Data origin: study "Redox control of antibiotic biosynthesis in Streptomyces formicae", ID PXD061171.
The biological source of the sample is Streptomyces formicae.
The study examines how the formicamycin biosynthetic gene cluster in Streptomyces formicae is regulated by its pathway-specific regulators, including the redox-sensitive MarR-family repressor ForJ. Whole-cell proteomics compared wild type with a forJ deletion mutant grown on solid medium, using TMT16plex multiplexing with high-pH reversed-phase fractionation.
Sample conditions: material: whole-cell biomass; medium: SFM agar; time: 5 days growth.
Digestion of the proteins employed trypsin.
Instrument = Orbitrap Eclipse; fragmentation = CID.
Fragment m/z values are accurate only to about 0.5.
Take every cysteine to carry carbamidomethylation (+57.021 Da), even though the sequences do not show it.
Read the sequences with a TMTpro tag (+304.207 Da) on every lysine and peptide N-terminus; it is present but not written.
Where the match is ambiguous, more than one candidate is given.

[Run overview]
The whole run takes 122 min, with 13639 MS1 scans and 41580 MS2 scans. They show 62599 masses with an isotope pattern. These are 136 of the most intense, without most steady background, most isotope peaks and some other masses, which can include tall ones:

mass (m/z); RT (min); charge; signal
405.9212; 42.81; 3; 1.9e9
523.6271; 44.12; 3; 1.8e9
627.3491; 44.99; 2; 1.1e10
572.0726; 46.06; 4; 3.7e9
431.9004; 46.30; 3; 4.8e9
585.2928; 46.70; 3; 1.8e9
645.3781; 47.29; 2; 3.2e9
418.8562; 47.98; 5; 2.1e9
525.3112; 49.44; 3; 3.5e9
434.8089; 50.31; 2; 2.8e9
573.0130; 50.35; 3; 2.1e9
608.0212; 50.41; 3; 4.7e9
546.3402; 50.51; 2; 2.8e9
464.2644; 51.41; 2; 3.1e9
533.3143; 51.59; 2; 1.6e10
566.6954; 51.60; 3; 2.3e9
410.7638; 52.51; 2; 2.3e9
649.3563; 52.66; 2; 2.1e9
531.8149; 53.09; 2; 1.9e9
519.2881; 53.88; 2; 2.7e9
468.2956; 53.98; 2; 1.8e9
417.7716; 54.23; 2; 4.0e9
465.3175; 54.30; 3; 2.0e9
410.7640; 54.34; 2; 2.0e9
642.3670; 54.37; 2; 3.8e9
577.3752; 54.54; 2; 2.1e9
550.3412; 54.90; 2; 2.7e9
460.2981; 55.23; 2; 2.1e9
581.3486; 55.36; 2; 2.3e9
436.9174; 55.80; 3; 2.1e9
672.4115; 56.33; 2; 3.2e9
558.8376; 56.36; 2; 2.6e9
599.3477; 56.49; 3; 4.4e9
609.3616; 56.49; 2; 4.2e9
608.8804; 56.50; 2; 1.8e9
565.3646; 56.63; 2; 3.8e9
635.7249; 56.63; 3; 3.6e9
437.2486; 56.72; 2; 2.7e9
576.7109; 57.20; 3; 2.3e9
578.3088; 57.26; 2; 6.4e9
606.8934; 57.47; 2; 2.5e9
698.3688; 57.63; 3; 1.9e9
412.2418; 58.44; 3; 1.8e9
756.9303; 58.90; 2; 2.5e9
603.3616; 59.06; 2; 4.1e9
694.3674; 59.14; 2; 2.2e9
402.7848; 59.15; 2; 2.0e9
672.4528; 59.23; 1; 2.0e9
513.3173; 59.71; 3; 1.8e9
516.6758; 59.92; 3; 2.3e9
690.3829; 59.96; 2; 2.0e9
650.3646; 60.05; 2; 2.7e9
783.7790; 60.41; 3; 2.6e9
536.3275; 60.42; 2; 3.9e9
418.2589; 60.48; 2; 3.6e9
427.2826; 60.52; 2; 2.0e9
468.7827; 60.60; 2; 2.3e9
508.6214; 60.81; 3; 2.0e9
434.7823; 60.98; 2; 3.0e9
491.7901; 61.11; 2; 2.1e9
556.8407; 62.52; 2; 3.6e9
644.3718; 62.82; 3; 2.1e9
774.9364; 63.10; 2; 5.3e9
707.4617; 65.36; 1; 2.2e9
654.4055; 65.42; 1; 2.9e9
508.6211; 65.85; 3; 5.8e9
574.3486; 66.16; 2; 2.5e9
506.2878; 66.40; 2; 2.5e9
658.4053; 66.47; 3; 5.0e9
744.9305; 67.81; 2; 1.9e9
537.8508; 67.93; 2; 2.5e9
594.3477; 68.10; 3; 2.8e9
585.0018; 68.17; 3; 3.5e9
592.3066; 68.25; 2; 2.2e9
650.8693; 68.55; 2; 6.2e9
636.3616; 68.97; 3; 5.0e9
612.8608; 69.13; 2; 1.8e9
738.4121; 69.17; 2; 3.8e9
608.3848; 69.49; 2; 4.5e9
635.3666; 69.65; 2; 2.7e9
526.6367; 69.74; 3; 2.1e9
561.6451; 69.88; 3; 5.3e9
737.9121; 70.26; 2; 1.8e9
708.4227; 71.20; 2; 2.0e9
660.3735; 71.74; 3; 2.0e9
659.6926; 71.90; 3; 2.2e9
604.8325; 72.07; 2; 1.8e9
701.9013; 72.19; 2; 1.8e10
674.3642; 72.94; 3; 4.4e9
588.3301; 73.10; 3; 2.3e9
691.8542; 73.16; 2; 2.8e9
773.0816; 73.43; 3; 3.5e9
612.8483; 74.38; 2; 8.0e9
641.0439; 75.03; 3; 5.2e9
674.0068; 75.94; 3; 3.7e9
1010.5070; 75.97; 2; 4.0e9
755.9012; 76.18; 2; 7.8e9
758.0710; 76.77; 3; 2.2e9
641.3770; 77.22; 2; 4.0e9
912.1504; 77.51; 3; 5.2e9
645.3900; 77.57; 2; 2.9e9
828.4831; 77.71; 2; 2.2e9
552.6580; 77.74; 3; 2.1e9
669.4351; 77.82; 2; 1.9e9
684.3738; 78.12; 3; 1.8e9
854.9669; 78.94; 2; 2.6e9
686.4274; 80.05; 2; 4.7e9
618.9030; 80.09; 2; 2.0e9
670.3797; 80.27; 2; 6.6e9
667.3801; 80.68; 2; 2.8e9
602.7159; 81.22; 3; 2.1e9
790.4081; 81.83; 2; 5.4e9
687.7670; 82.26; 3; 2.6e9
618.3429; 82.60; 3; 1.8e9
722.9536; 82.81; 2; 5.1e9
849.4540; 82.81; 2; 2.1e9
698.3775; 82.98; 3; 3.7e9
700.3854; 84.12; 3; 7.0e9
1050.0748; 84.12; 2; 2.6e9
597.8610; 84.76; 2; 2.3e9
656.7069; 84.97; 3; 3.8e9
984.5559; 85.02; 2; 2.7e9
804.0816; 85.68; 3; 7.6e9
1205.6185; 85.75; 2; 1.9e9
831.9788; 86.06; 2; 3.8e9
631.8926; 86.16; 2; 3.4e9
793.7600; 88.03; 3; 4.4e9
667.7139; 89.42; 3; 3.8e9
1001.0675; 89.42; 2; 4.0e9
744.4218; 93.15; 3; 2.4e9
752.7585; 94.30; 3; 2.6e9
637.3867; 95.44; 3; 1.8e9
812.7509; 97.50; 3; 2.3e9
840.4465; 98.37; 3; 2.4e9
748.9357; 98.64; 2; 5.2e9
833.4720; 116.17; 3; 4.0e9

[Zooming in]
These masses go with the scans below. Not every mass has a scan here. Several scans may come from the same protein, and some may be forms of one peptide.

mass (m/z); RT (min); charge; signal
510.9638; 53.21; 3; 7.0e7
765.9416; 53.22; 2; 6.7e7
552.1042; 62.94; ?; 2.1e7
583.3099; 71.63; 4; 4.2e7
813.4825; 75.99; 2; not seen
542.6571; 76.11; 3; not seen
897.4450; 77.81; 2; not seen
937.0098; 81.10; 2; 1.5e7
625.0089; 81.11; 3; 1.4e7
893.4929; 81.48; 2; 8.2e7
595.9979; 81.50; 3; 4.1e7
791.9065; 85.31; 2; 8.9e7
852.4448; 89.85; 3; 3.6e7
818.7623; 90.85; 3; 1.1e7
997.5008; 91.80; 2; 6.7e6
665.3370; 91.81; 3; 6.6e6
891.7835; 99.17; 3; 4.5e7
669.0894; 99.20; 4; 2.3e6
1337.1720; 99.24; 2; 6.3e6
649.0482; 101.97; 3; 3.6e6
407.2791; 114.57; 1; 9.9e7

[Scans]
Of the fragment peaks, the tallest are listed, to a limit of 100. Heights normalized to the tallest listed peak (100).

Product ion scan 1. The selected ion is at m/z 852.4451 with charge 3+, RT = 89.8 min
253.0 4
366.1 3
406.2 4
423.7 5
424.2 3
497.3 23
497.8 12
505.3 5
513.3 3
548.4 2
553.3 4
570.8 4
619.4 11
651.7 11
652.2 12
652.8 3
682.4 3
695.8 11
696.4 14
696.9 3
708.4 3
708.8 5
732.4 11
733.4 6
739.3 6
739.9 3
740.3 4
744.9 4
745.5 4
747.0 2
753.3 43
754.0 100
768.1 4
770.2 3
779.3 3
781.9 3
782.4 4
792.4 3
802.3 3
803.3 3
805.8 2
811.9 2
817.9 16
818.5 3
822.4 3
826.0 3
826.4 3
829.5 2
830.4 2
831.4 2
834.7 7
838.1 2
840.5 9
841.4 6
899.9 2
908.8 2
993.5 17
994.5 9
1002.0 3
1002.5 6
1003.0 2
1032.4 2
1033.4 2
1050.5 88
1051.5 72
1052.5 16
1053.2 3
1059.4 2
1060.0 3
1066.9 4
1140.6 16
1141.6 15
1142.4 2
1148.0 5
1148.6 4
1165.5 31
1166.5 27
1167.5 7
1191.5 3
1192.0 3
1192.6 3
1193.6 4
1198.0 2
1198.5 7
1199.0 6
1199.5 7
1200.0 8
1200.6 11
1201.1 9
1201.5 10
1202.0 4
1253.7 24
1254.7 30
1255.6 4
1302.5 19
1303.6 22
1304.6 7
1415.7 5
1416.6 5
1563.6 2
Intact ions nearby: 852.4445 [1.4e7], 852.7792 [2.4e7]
Peak assignments: b(1) 406.2 | b(6)^2 497.3 | b(2) 505.3 | y(4) 553.3 | b(3) 619.4 | y(11)^2 652.2 | y(5) 682.4 | b(9)^2 696.4 | y(12)^2 708.4 | b(4) 732.4 | b(4) isotope 733.4 | y(6) 739.3 | b(10)^2 753.3 | y(13)^2 781.9 | a(5) 818.5 | y(7)-18 822.4 | y(7) 840.5 | b(6) 993.5 | b(6) isotope 994.5 | b(15)^2 1002.0 | y(9) 1050.5 | y(9) isotope 1051.5 | b(7) 1140.6 | y(10) 1165.5 | y(10) isotope 1166.5 | b(8) 1253.7 | y(11) 1302.5 | y(12) 1415.7 | y(12) isotope 1416.6
Best candidate: TVNINFFIHDPITGEQYSR (confidence 0.99)

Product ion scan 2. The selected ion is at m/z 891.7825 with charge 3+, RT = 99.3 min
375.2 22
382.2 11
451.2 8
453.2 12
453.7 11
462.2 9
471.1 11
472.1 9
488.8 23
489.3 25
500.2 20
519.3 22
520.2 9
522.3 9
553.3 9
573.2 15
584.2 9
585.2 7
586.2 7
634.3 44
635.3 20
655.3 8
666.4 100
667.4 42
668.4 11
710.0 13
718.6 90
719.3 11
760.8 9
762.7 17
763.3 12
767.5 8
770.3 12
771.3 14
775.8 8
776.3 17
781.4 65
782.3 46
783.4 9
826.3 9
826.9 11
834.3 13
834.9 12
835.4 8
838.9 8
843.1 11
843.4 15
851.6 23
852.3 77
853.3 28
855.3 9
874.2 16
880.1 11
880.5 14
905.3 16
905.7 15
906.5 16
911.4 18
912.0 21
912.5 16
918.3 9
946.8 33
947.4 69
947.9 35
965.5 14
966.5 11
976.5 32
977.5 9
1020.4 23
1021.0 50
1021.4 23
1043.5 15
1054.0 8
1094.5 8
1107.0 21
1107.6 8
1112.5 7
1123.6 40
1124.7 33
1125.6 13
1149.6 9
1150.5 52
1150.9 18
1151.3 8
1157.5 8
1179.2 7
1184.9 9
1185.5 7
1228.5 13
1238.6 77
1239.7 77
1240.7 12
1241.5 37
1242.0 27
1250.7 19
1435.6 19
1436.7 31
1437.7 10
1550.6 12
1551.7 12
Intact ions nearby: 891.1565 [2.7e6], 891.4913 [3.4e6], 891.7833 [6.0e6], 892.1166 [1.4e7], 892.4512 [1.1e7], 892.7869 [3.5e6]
Peak assignments: y(3) 375.2 | y(4) 462.2 | y(5) 519.3 | y(5) isotope 520.2 | b(2) 553.3 | y(6) 634.3 | y(6) isotope 635.3 | b(3) 666.4 | b(3) isotope 667.4 | y(13)^2 718.6 | y(7)-18 or b(4) 763.3 | y(14)^2 776.3 | y(7) 781.4 | y(8) 852.3 | y(8) isotope 853.3 | b(13)^2 855.3 | b(14)^2 or y(17)-18^2 911.4 | b(15)^2 946.8 | y(9) 965.5 | y(9) isotope 966.5 | b(7) 976.5 | b(7) isotope 977.5 | b(16)^2 1021.0 | y(10) 1094.5 | b(18)^2 1107.0 | b(8) 1123.6 | b(8) isotope 1124.7 | b(19)^2 1150.5 | b(9) 1238.6 | y(13) 1435.6 | y(14) 1550.6 | y(14) isotope 1551.7
Best candidate: FTIPAAAFDPDEELAFDGSSIR (confidence 0.99)

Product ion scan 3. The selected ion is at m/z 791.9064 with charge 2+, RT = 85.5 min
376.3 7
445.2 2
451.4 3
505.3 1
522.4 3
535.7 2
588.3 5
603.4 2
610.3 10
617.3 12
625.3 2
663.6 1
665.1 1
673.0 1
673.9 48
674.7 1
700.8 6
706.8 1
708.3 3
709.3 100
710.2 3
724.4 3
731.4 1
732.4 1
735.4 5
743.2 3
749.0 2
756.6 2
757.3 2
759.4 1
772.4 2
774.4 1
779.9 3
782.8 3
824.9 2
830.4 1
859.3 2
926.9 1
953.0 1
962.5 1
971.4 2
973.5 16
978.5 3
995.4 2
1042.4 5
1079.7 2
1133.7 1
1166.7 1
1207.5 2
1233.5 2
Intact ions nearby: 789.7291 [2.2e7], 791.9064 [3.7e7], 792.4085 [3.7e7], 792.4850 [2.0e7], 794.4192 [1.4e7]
Peak assignments: b(1) 376.3 | b(3) 588.3 | y(5) 610.3 | y(6) 724.4 | b(5) 772.4 | prec-18^2 782.8 | b(7) 973.5 | y(9)-17 978.5 | y(9) 995.4 | y(11) 1207.5
Best candidate: APDPSSNPYLAF (confidence 0.99)

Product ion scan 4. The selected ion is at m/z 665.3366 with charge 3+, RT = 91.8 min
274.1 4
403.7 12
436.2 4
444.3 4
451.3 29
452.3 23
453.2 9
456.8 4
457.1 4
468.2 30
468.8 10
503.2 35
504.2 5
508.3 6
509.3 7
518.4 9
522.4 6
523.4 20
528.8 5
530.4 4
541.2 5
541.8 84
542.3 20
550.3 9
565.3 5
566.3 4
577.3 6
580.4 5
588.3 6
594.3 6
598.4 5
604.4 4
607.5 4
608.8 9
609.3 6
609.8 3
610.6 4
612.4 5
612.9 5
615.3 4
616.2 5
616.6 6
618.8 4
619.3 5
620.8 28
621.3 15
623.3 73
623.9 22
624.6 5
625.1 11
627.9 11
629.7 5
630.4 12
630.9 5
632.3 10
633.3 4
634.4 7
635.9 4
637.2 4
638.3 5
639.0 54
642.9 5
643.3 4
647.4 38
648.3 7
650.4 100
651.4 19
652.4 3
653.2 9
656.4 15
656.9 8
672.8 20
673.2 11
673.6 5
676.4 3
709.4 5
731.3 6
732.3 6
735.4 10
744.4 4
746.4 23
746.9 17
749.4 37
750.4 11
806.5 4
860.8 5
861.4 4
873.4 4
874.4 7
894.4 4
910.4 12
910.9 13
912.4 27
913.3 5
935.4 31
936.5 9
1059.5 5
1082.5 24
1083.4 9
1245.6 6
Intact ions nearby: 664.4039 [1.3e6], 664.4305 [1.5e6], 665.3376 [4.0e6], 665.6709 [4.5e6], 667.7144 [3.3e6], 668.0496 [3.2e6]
Peak assignments: y(2) 274.1 | b(5)^2 403.7 | y(7)^2 456.8 | b(6)^2 468.2 | y(4) 503.2 | y(4) isotope 504.2 | b(2) 509.3 | y(8)^2 530.4 | b(7)^2 541.8 | b(3)-18 588.3 | y(10)-18^2 621.3 | b(8)^2 623.3 | y(10)^2 630.4 | y(5)-18 632.3 | y(5) 650.4 | y(5) isotope 651.4 | b(9)^2 672.8 | b(4) 735.4 | b(10)^2 746.4 | y(6) 749.4 | y(6) isotope 750.4 | b(5) 806.5 | b(13)^2 910.9 | y(7) 912.4 | y(7) isotope 913.3 | b(6) 935.4 | b(6) isotope 936.5 | y(8) 1059.5 | b(7) 1082.5 | b(7) isotope 1083.4 | b(8) 1245.6
Best candidate: FGPEAEFYVFDNVR (confidence 0.99)

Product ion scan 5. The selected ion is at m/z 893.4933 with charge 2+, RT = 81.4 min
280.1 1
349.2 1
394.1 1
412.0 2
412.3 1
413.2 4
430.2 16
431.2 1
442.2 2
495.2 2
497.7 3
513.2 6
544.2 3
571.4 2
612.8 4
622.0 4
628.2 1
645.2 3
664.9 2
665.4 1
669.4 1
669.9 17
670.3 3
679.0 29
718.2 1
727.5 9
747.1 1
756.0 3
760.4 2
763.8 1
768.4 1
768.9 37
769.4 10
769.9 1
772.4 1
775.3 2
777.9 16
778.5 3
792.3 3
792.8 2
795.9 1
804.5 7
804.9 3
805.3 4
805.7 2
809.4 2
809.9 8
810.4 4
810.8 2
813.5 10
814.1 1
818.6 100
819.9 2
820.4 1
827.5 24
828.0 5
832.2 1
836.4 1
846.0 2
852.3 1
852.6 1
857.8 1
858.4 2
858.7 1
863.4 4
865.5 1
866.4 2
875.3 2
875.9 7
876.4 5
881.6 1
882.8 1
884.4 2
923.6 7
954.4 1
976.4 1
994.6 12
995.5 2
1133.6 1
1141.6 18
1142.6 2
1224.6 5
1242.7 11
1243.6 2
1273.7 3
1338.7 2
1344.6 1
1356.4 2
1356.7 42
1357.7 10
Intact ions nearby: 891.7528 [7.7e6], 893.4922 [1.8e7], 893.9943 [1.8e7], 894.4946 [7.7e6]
Peak assignments: y(4)-17 413.2 | y(4) 430.2 | y(4) isotope 431.2 | b(2) 513.2 | y(5) 544.2 | y(6) 645.2 | b(10)-18^2 669.9 | b(10)^2 679.0 | b(11)^2 727.5 | b(12)-18^2 768.9 | b(12)^2 777.9 | b(5) 810.4 | b(13)-18^2 818.6 | b(13)^2 827.5 | y(8) 863.4 | b(6) 923.6 | b(7) 994.6 | b(7) isotope 995.5 | b(8) 1141.6 | b(8) isotope 1142.6 | b(9)-18 1224.6 | b(9) 1242.7 | b(9) isotope 1243.6 | y(12) 1273.7 | b(10)-18 1338.7 | b(10) 1356.7 | b(10) isotope 1357.7
Best candidate: HAPSLLAFTNPTVN (confidence 0.99)

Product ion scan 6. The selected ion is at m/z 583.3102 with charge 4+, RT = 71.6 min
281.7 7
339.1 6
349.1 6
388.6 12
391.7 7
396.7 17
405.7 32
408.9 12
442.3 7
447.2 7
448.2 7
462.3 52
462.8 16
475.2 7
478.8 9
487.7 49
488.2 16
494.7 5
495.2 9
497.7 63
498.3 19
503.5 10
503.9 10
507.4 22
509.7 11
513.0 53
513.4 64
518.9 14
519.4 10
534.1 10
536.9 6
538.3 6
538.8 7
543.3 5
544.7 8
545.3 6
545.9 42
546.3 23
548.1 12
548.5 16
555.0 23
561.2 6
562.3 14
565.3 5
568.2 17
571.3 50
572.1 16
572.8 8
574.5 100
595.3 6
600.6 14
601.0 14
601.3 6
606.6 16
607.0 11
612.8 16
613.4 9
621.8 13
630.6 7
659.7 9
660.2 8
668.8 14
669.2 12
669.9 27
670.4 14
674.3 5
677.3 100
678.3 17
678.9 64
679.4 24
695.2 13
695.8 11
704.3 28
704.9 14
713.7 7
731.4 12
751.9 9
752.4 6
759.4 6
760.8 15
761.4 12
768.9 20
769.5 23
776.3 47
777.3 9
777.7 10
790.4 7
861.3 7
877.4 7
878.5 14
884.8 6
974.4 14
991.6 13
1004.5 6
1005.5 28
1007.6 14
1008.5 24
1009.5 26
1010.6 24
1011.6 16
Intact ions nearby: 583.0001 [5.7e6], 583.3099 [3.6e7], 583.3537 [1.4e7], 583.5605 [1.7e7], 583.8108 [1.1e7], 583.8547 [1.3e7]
Compared with scan 5, the neutral mass is about 544.24 Da heavier. Recurring here: that scan's b(2) and b(10)^2. Shifted by that mass: that scan's y(4) to 974.4 (y(8) here).
Peak assignments: y(4)^2 281.7 | b(4)^2 349.1 | b(5)^2 405.7 | b(1) 442.3 | b(6)^2 462.3 | y(3) 475.2 | y(8)^2 487.7 | b(7)^2 497.7 | b(2) 513.4 | y(9)^2 544.7 | y(4) 562.3 | b(8)^2 571.3 | y(15)^3 574.5 | y(10)^2 595.3 | b(9)^2 621.8 | y(11)^2 668.8 | y(5) 677.3 | y(5) isotope 678.3 | b(10)^2 678.9 | y(12)^2 704.3 | y(13)^2 760.8 | y(6) 776.3 | y(6) isotope 777.3 | y(7) 877.4 | y(8) 974.4
Best candidate: HAPSLLAFTNPTVN[+0.9840]SYHR (confidence 0.99)

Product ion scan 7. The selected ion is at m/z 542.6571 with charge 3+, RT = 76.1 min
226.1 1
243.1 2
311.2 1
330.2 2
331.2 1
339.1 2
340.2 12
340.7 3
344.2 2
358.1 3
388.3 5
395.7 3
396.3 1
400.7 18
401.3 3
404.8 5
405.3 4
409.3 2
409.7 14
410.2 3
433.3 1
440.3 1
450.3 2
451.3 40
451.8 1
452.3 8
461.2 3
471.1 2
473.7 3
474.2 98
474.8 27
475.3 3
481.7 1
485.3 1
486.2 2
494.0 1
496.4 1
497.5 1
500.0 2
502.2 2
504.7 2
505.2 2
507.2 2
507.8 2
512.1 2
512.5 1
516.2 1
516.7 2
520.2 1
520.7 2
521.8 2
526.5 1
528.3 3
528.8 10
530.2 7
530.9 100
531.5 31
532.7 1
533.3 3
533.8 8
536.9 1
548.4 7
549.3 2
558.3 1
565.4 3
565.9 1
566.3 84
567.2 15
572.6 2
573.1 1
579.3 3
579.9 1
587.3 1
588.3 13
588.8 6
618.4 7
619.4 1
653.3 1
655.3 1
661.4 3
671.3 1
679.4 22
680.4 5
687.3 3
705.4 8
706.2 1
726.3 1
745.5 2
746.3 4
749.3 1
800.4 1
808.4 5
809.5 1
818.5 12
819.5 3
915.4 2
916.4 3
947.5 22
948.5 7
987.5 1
Peak assignments: y(3)^2 340.2 | b(4)-18^2 344.2 | b(5)-18^2 400.7 | y(4)^2 404.8 | b(5)^2 409.7 | y(1) 451.3 | y(5)^2 461.2 | b(6)^2 474.2 | y(6)^2 504.7 | b(2) 505.2 | b(7)-18^2 521.8 | b(7)^2 530.9 | y(2)-18 548.4 | y(2)-18 isotope 549.3 | y(2) 566.3 | y(2) isotope 567.2 | b(8)-18^2 579.3 | b(8)^2 588.3 | b(3) 618.4 | b(3) isotope 619.4 | y(3)-18 661.4 | y(3) 679.4 | y(3) isotope 680.4 | b(4) 705.4 | y(4) 808.4 | y(4) isotope 809.5 | b(5) 818.5 | b(5) isotope 819.5 | b(6) 947.5 | b(6) isotope 948.5
Best candidate: AEISLELDK (confidence 0.99)

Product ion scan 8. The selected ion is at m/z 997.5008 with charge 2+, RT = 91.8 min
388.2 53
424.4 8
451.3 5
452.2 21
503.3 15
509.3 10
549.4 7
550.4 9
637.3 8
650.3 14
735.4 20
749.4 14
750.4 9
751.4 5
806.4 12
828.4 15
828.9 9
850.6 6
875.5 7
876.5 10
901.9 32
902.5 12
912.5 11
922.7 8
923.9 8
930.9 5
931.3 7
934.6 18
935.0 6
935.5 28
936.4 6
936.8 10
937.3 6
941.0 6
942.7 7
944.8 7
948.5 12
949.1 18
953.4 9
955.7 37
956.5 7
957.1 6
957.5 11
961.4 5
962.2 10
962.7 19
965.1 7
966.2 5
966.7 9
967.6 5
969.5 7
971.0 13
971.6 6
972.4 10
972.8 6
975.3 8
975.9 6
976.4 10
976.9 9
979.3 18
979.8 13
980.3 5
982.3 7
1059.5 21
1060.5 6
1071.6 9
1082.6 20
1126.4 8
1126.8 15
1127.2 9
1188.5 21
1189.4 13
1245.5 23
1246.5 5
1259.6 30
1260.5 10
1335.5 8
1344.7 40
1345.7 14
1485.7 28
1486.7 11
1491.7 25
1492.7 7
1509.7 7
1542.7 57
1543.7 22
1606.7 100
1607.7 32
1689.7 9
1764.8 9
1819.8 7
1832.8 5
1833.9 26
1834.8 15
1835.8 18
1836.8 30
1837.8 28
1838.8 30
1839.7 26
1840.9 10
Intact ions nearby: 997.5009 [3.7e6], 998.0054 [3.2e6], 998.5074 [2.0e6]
Same neutral mass as scan 4, in a different charge state and at about the same time. The peaks in common include scan 4's b(6), b(7), b(8), y(4), y(5), y(6), y(7) and y(8).
Peak assignments: y(3) 388.2 | a(1) 424.4 | b(1) 452.2 | y(4) 503.3 | b(2) 509.3 | y(5) 650.3 | b(4) 735.4 | y(6) 749.4 | y(6) isotope 750.4 | b(5) 806.4 | y(7) 912.5 | b(6) 935.5 | b(6) isotope 936.4 | y(8) 1059.5 | y(8) isotope 1060.5 | b(7) 1082.6 | y(9) 1188.5 | y(9) isotope 1189.4 | b(8) 1245.5 | b(8) isotope 1246.5 | y(10) 1259.6 | y(10) isotope 1260.5 | b(9) 1344.7 | b(9) isotope 1345.7 | y(12) 1485.7 | y(12) isotope 1486.7 | b(10) 1491.7 | b(10) isotope 1492.7 | y(13) 1542.7 | y(13) isotope 1543.7 | b(11) 1606.7 | b(11) isotope 1607.7 | b(13) 1819.8
Best candidate: FGPEAEFYVFDNVR (confidence 0.99)

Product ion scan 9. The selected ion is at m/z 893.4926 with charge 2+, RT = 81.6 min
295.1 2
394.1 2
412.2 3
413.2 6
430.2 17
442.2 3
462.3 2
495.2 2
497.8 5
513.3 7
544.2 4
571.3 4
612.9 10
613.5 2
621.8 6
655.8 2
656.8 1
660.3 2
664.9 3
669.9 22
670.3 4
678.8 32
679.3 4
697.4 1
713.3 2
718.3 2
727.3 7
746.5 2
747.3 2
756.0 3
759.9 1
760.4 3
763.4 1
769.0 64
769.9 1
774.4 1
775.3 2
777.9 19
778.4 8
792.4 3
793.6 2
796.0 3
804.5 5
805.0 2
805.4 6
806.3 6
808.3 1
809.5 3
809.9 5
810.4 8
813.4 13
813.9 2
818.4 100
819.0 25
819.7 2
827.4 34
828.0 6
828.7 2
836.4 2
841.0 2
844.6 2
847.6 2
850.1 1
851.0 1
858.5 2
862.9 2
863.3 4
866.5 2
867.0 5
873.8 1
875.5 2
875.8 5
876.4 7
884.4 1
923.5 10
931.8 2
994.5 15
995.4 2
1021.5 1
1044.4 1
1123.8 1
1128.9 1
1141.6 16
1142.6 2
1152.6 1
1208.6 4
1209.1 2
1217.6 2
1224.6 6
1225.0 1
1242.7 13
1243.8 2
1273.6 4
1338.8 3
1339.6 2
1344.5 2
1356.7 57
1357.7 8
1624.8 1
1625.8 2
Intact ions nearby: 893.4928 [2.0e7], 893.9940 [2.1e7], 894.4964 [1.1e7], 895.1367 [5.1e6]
The same precursor as scan 5 and at about the same time. The peaks in common include scan 5's b(10), b(10)^2, b(12)^2, b(13)^2, y(4), y(5), y(8) and y(12).
Peak assignments: y(4)-18 412.2 | y(4)-17 413.2 | y(4) 430.2 | b(1) 442.2 | b(2)-18 495.2 | b(2) 513.3 | y(5) 544.2 | b(8)^2 571.3 | b(9)-18^2 612.9 | b(9)^2 621.8 | b(10)-18^2 669.9 | b(10)^2 678.8 | b(4)-18 679.3 | b(12)-18^2 769.0 | b(12)^2 777.9 | b(5) 810.4 | b(13)-18^2 818.4 | b(13)^2 827.4 | y(8) 863.3 | b(6) 923.5 | b(7) 994.5 | b(7) isotope 995.4 | b(8) 1141.6 | b(8) isotope 1142.6 | b(9)-18 1224.6 | b(9) 1242.7 | b(9) isotope 1243.8 | y(12) 1273.6 | b(10)-18 1338.8 | b(10) 1356.7 | b(10) isotope 1357.7
Best candidate: HAPSLLAFTNPTVN (confidence 0.99)

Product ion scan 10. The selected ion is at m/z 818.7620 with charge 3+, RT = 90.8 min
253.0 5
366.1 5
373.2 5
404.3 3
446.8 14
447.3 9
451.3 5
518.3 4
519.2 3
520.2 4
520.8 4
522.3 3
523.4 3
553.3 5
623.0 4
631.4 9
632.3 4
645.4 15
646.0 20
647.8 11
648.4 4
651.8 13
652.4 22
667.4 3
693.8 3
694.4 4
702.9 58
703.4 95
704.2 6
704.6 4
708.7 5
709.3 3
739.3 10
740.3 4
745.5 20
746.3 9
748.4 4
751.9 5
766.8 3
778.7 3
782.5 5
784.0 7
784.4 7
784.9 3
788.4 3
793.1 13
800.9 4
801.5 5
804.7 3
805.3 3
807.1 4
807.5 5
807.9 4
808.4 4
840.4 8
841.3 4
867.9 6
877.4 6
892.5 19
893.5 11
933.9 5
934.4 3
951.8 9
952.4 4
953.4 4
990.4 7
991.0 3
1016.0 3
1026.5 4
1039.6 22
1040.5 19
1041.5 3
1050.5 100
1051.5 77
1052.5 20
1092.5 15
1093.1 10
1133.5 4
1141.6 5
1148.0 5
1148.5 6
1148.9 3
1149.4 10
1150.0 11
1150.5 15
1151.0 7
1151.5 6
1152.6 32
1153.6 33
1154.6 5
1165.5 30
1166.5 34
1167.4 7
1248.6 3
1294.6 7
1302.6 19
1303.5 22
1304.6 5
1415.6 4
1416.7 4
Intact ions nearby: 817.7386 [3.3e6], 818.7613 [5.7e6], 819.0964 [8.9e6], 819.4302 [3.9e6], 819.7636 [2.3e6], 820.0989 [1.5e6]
Relative to scan 1, the neutral mass is about 101.05 Da lighter. Shared peaks include that scan's y(4), y(6), y(7), y(9), y(10), y(11), y(11)^2 and y(12). Moved by the same mass, divided by the ion's charge: that scan's b(2) to 404.3 (b(1) here), b(3) to 518.3 (b(2) here), b(4) to 631.4 (b(3) here), b(6) to 892.5 (b(5) here), b(6)^2 to 446.8 (b(5)^2 here).
Peak assignments: b(1) 404.3 | b(5)^2 446.8 | b(2) 518.3 | y(4) 553.3 | b(3) 631.4 | b(3) isotope 632.3 | b(8)^2 645.4 | y(11)^2 651.8 | b(9)^2 702.9 | y(6) 739.3 | y(6) isotope 740.3 | b(4) 745.5 | b(4) isotope 746.3 | y(7) 840.4 | y(7) isotope 841.3 | b(5) 892.5 | b(5) isotope 893.5 | b(14)^2 951.8 | y(8) 953.4 | b(6) 1039.6 | y(9) 1050.5 | y(9) isotope 1051.5 | b(7) 1152.6 | y(10) 1165.5 | y(11) 1302.6 | y(12) 1415.6 | y(12) isotope 1416.7
Best candidate: VNINFFIHDPITGEQYSR (confidence 0.99)

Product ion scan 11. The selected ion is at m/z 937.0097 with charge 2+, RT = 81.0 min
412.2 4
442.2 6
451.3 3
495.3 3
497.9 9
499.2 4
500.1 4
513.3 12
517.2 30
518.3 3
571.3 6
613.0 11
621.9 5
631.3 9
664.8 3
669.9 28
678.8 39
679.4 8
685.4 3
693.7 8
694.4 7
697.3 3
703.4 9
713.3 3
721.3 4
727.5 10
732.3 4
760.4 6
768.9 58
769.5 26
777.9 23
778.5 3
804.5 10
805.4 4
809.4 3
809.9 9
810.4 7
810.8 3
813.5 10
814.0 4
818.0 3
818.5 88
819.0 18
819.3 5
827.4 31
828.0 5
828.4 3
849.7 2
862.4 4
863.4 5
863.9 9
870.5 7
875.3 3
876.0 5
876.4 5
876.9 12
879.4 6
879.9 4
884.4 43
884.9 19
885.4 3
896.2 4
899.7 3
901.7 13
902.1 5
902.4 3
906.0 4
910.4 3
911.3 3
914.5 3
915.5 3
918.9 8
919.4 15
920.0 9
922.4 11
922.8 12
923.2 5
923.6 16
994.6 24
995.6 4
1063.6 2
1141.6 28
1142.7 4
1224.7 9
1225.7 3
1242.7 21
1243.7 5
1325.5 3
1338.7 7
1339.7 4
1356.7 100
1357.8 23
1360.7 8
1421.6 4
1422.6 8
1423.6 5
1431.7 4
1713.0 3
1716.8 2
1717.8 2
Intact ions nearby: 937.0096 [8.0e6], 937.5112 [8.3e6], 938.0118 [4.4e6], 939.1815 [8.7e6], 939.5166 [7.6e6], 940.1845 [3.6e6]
Compared with scan 5, this peptide measures about 87.03 Da heavier. The peaks in common include that scan's b(7), b(8), b(9), b(10), b(10)^2, b(11)^2, b(12)^2 and b(13)^2. Moved by the same mass: scan 5's y(4) to 517.2 (y(5) here), y(5) to 631.3 (y(6) here), y(6) to 732.3 (y(7) here), y(12) to 1360.7 (y(13) here).
Peak assignments: b(1) 442.2 | b(2)-18 495.3 | b(7)^2 497.9 | y(5)-18 499.2 | b(2) 513.3 | y(5) 517.2 | y(5) isotope 518.3 | y(6) 631.3 | b(10)^2 678.8 | b(4)-18 679.4 | b(4) 697.3 | b(11)^2 727.5 | y(7) 732.3 | b(12)-18^2 768.9 | b(12)^2 777.9 | b(5) 810.4 | b(13)-18^2 818.5 | b(13)^2 827.4 | y(8)-17 862.4 | y(8) 879.4 | b(14)^2 884.4 | b(6) 923.6 | b(7) 994.6 | b(7) isotope 995.6 | y(10) 1063.6 | b(8) 1141.6 | b(8) isotope 1142.7 | b(9)-18 1224.7 | b(9)-18 isotope 1225.7 | b(9) 1242.7 | b(9) isotope 1243.7 | b(10)-18 1338.7 | b(10) 1356.7 | b(10) isotope 1357.8 | y(13) 1360.7 | y(14) 1431.7
Best candidate: HAPSLLAFTNPTVNS (confidence 0.99)

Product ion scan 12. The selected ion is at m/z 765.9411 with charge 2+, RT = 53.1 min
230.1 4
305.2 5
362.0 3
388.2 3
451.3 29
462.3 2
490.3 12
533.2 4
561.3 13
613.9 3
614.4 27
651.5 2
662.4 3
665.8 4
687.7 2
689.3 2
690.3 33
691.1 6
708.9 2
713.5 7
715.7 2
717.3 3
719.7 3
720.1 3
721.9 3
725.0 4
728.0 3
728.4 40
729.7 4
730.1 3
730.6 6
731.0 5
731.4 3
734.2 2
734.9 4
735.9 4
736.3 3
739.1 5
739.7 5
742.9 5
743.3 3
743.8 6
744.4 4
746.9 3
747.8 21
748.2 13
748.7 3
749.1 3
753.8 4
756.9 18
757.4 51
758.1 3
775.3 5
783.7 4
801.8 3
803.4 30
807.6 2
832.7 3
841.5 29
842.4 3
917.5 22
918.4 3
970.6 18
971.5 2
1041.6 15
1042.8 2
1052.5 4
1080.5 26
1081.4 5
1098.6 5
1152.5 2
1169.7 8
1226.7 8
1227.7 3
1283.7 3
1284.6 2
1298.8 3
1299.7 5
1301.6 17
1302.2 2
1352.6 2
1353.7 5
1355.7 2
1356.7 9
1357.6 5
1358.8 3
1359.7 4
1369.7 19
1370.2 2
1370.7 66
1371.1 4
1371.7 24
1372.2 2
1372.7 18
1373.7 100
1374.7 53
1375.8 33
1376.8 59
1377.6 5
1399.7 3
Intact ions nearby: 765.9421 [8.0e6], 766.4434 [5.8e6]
Peak assignments: y(1) 451.3 | a(2) 462.3 | b(2) 490.3 | a(3) 533.2 | b(3) 561.3 | y(2) 614.4 | a(4) 662.4 | b(4) 690.3 | b(4) isotope 691.1 | y(3) 728.4 | prec-18^2 757.4 | b(5) 803.4 | y(4) 841.5 | y(4) isotope 842.4 | b(6) 917.5 | b(6) isotope 918.4 | y(5) 970.6 | y(5) isotope 971.5 | y(6) 1041.6 | y(6) isotope 1042.8 | b(7) 1080.5 | b(7) isotope 1081.4 | y(7) 1169.7
Best candidate: GQAEINYK (confidence 0.99)

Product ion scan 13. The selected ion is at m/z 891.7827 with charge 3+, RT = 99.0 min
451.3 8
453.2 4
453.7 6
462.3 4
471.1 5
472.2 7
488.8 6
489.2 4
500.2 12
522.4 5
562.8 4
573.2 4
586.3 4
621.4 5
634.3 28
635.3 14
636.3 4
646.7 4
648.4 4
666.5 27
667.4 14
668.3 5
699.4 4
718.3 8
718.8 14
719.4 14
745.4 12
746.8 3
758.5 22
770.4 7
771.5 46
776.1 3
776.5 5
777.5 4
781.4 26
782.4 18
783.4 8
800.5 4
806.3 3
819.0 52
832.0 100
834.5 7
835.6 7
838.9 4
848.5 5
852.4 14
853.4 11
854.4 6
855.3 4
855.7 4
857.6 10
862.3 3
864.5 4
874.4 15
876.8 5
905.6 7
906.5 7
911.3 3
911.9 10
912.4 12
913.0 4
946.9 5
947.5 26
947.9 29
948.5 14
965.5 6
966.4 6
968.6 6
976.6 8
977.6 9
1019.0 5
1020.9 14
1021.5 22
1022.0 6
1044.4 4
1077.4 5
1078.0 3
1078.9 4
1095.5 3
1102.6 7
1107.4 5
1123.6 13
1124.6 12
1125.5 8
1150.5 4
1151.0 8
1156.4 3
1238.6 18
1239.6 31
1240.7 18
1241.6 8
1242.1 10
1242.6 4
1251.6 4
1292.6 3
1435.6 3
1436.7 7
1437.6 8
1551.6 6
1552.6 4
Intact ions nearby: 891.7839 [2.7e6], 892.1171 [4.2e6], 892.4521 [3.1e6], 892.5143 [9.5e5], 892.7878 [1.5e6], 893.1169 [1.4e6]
Same precursor as scan 2 and at about the same time. The peaks in common include that scan's b(16)^2, y(4), y(6), y(7), y(8), y(9), y(13) and y(13)^2.
Peak assignments: y(4) 462.3 | y(6) 634.3 | y(6) isotope 635.3 | b(3)-18 648.4 | b(3) 666.5 | b(3) isotope 667.4 | y(13)^2 718.8 | b(4)-18 745.4 | y(7) 781.4 | b(5) 834.5 | y(8) 852.4 | b(6) 905.6 | y(9) 965.5 | b(7) 976.6 | b(16)^2 1020.9 | b(17)^2 1078.0 | b(8) 1123.6 | b(9) 1238.6 | y(13) 1435.6
Best candidate: FTIPAAAFDPDEELAFDGSSIR (confidence 0.99)

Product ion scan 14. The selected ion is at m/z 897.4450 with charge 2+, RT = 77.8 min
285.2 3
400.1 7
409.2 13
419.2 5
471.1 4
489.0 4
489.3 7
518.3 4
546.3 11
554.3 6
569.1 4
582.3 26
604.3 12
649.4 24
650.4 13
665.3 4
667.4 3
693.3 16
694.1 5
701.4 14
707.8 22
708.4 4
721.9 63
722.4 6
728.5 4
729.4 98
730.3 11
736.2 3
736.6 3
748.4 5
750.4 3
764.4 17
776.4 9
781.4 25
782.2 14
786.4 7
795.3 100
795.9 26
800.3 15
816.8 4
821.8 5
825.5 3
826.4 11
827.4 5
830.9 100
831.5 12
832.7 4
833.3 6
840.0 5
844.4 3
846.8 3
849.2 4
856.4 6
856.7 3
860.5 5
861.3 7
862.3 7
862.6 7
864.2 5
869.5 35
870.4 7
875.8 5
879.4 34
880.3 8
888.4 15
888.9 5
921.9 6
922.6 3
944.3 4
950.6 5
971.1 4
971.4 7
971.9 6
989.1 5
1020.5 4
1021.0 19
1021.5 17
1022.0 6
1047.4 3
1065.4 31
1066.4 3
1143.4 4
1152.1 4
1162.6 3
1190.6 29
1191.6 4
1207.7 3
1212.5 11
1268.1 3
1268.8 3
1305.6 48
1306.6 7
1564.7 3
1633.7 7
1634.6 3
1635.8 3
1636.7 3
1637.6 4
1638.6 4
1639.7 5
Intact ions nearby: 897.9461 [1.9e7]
Peak assignments: b(2) 419.2 | y(4)-18 471.1 | y(4) 489.3 | a(3) 554.3 | b(3) 582.3 | y(5) 604.3 | a(4) 701.4 | y(13)-18^2 707.8 | b(11)^2 721.9 | b(4) 729.4 | b(4) isotope 730.3 | b(12)^2 795.3 | y(7) 800.3 | b(5) 826.4 | b(5) isotope 827.4 | b(13)^2 830.9 | a(6) 869.5 | b(6)-18 879.4 | b(6)-18 isotope 880.3 | prec-18^2 888.4 | y(10)-18 1047.4 | y(10) 1065.4 | y(10) isotope 1066.4 | a(9) 1162.6 | b(9) 1190.6 | b(9) isotope 1191.6 | y(11) 1212.5 | b(10) 1305.6 | b(10) isotope 1306.6
Best candidate: GGYFPAPPVDHFAD (confidence 0.99)

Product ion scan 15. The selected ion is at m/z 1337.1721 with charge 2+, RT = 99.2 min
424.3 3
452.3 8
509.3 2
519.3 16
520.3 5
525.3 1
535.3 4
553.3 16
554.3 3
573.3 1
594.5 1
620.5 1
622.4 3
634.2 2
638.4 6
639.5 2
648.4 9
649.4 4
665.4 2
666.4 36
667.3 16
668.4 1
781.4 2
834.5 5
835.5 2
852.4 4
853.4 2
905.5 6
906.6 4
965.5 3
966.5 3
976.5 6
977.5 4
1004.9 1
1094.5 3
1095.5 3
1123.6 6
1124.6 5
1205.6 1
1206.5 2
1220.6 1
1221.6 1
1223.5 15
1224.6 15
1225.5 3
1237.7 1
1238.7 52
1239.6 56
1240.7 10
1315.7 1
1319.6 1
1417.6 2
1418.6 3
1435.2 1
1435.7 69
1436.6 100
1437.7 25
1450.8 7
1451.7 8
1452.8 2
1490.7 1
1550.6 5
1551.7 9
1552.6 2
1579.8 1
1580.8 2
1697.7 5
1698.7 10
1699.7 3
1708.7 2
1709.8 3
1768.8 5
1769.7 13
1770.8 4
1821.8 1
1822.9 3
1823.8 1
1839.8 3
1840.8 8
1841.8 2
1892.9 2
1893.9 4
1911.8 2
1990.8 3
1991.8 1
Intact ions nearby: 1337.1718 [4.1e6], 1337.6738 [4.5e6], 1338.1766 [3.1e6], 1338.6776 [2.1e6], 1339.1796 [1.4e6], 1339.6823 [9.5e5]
Same neutral mass as scan 13, in a different charge state and at about the same time. Shared peaks include scan 13's b(6), b(7), b(8), b(9), y(7), y(8), y(9) and y(13).
Peak assignments: a(1) 424.3 | b(1) 452.3 | y(5) 519.3 | y(5) isotope 520.3 | a(2) 525.3 | b(2)-18 535.3 | b(2) 553.3 | b(2) isotope 554.3 | a(3) 638.4 | b(3)-18 648.4 | b(3) 666.4 | b(3) isotope 667.3 | y(7) 781.4 | b(5) 834.5 | y(8) 852.4 | y(8) isotope 853.4 | b(6) 905.5 | b(6) isotope 906.6 | y(9) 965.5 | b(7) 976.5 | b(7) isotope 977.5 | y(10) 1094.5 | b(8) 1123.6 | b(8) isotope 1124.6 | y(11)-18 1205.6 | y(11)-17 1206.5 | b(9)-18 1220.6 | y(11) 1223.5 | b(9) 1238.7 | y(13)-18 1417.6 | y(13)-17 1418.6 | y(13) 1435.7 | b(11) 1450.8 | y(14) 1550.6 | b(12) 1579.8 | y(15) 1697.7 | y(16) 1768.8 | y(17)-17 1822.9 | y(17)-17 isotope 1823.8 | y(17) 1839.8 | y(18)-17 1893.9 | y(19)-17 1990.8 | y(19)-17 isotope 1991.8
Best candidate: FTIPAAAFDPDEELAFDGSSIR (confidence 0.99)

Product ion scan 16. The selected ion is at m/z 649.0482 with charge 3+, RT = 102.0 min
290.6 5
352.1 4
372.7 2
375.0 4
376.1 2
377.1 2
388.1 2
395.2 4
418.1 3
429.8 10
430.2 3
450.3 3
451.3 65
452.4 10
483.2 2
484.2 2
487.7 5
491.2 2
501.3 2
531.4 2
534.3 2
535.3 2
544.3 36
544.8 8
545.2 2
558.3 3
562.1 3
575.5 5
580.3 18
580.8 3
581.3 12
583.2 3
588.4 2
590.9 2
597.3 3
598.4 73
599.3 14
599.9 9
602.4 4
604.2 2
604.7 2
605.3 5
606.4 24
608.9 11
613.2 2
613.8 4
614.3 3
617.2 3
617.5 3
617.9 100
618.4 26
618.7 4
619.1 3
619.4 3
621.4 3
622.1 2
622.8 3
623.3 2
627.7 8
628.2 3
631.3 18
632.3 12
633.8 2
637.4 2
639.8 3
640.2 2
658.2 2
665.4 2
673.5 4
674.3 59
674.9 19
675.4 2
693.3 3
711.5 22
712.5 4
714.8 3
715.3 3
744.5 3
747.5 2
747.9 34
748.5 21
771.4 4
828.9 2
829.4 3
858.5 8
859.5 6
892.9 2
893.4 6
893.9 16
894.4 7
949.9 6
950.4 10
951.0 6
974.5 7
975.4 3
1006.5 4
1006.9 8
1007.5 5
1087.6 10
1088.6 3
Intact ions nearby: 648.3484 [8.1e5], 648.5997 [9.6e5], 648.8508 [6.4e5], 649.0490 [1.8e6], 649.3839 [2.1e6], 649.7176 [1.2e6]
Peak assignments: y(4)^2 429.8 | y(1) 451.3 | y(1) isotope 452.4 | b(2) 531.4 | b(8)^2 or y(6)^2 544.3 | y(2)-18 580.3 | y(2) 598.4 | y(2) isotope 599.3 | b(3) 602.4 | b(9)-18^2 608.9 | b(9)^2 617.9 | b(4) 673.5 | b(10)^2 674.3 | y(3) 711.5 | y(3) isotope 712.5 | b(5) 744.5 | b(11)^2 747.9 | y(4) 858.5 | b(7) 974.5 | b(7) isotope 975.4 | b(8) 1087.6 | b(8) isotope 1088.6
Best candidate: LLAAADDLM[+15.9949]LFK (confidence 0.99)

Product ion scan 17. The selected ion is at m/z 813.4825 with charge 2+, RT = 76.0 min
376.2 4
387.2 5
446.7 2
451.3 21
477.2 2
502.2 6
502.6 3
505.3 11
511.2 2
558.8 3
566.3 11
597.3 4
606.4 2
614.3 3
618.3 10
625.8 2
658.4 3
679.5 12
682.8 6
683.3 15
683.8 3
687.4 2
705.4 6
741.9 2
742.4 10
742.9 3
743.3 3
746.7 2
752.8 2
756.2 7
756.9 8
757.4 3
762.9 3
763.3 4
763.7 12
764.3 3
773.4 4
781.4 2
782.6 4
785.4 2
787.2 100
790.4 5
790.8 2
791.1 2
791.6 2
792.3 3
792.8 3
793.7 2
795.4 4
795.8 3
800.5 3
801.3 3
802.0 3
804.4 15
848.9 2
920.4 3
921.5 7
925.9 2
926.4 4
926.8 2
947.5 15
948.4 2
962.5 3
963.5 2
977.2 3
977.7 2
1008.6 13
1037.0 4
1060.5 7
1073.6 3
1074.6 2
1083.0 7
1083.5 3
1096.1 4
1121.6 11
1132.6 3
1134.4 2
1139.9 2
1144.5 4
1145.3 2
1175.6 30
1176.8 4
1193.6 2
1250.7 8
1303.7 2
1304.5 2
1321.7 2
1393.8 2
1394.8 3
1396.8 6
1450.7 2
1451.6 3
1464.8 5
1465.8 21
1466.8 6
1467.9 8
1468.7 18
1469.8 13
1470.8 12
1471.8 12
Same neutral mass as scan 7, at another charge and at about the same time. The peaks in common include scan 7's b(2), b(3), b(4), b(6), y(1), y(2) and y(3).
Peak assignments: b(1) 376.2 | y(1) 451.3 | b(2) 505.3 | y(2) 566.3 | b(3) 618.3 | y(3) 679.5 | b(4)-18 687.4 | b(4) 705.4 | b(5)-18 800.5 | prec-18^2 804.4 | y(5) 921.5 | b(6) 947.5 | b(6) isotope 948.4 | y(6) 1008.6 | b(7) 1060.5 | y(7) 1121.6 | b(8) 1175.6 | b(8) isotope 1176.8 | y(8) 1250.7
Best candidate: AEISLELDK (confidence 0.99)

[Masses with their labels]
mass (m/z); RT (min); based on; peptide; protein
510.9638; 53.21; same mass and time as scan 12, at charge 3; GQAEINYK; Glutamine synthetase (A0A291Q6Z0)
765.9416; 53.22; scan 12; GQAEINYK; Glutamine synthetase (A0A291Q6Z0)
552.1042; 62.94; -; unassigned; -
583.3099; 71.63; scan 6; HAPSLLAFTNPTVN[+0.9840]SYHR; Glutamine synthetase (A0A291Q6Z0)
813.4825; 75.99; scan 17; AEISLELDK; Glutamine synthetase (A0A291Q6Z0)
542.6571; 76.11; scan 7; AEISLELDK; Glutamine synthetase (A0A291Q6Z0)
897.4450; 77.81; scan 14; GGYFPAPPVDHFAD; Glutamine synthetase (A0A291Q6Z0)
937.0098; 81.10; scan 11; HAPSLLAFTNPTVNS; Glutamine synthetase (A0A291Q6Z0)
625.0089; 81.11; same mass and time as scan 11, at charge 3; HAPSLLAFTNPTVNS; Glutamine synthetase (A0A291Q6Z0)
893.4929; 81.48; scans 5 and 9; HAPSLLAFTNPTVN; Glutamine synthetase (A0A291Q6Z0)
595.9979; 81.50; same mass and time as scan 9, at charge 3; HAPSLLAFTNPTVN; Glutamine synthetase (A0A291Q6Z0)
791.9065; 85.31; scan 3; APDPSSNPYLAF; Glutamine synthetase (A0A291Q6Z0)
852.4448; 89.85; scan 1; TVNINFFIHDPITGEQYSR; Glutamine synthetase (A0A291Q6Z0)
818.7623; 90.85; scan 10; VNINFFIHDPITGEQYSR; Glutamine synthetase (A0A291Q6Z0)
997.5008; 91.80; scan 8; FGPEAEFYVFDNVR; Glutamine synthetase (A0A291Q6Z0)
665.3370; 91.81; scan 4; FGPEAEFYVFDNVR; Glutamine synthetase (A0A291Q6Z0)
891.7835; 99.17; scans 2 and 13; FTIPAAAFDPDEELAFDGSSIR; Glutamine synthetase (A0A291Q6Z0)
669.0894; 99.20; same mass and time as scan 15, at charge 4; FTIPAAAFDPDEELAFDGSSIR; Glutamine synthetase (A0A291Q6Z0)
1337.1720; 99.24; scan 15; FTIPAAAFDPDEELAFDGSSIR; Glutamine synthetase (A0A291Q6Z0)
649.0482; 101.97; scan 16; LLAAADDLM[+15.9949]LFK; Glutamine synthetase (A0A291Q6Z0)
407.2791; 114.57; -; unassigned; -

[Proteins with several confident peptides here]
- Scans 1, 2, 3, 4, 5, 6, 7, 8, 9, 10, 11, 12, 13, 14, 15, 16 and 17: 12 peptides of Glutamine synthetase (KY5_2186, A0A291Q6Z0). These scans cover residues 35-56, 85-103, 127-140, 176-189, 192-200, 216-223, 227-238, 304-321 and 361-372 of its 470 residues.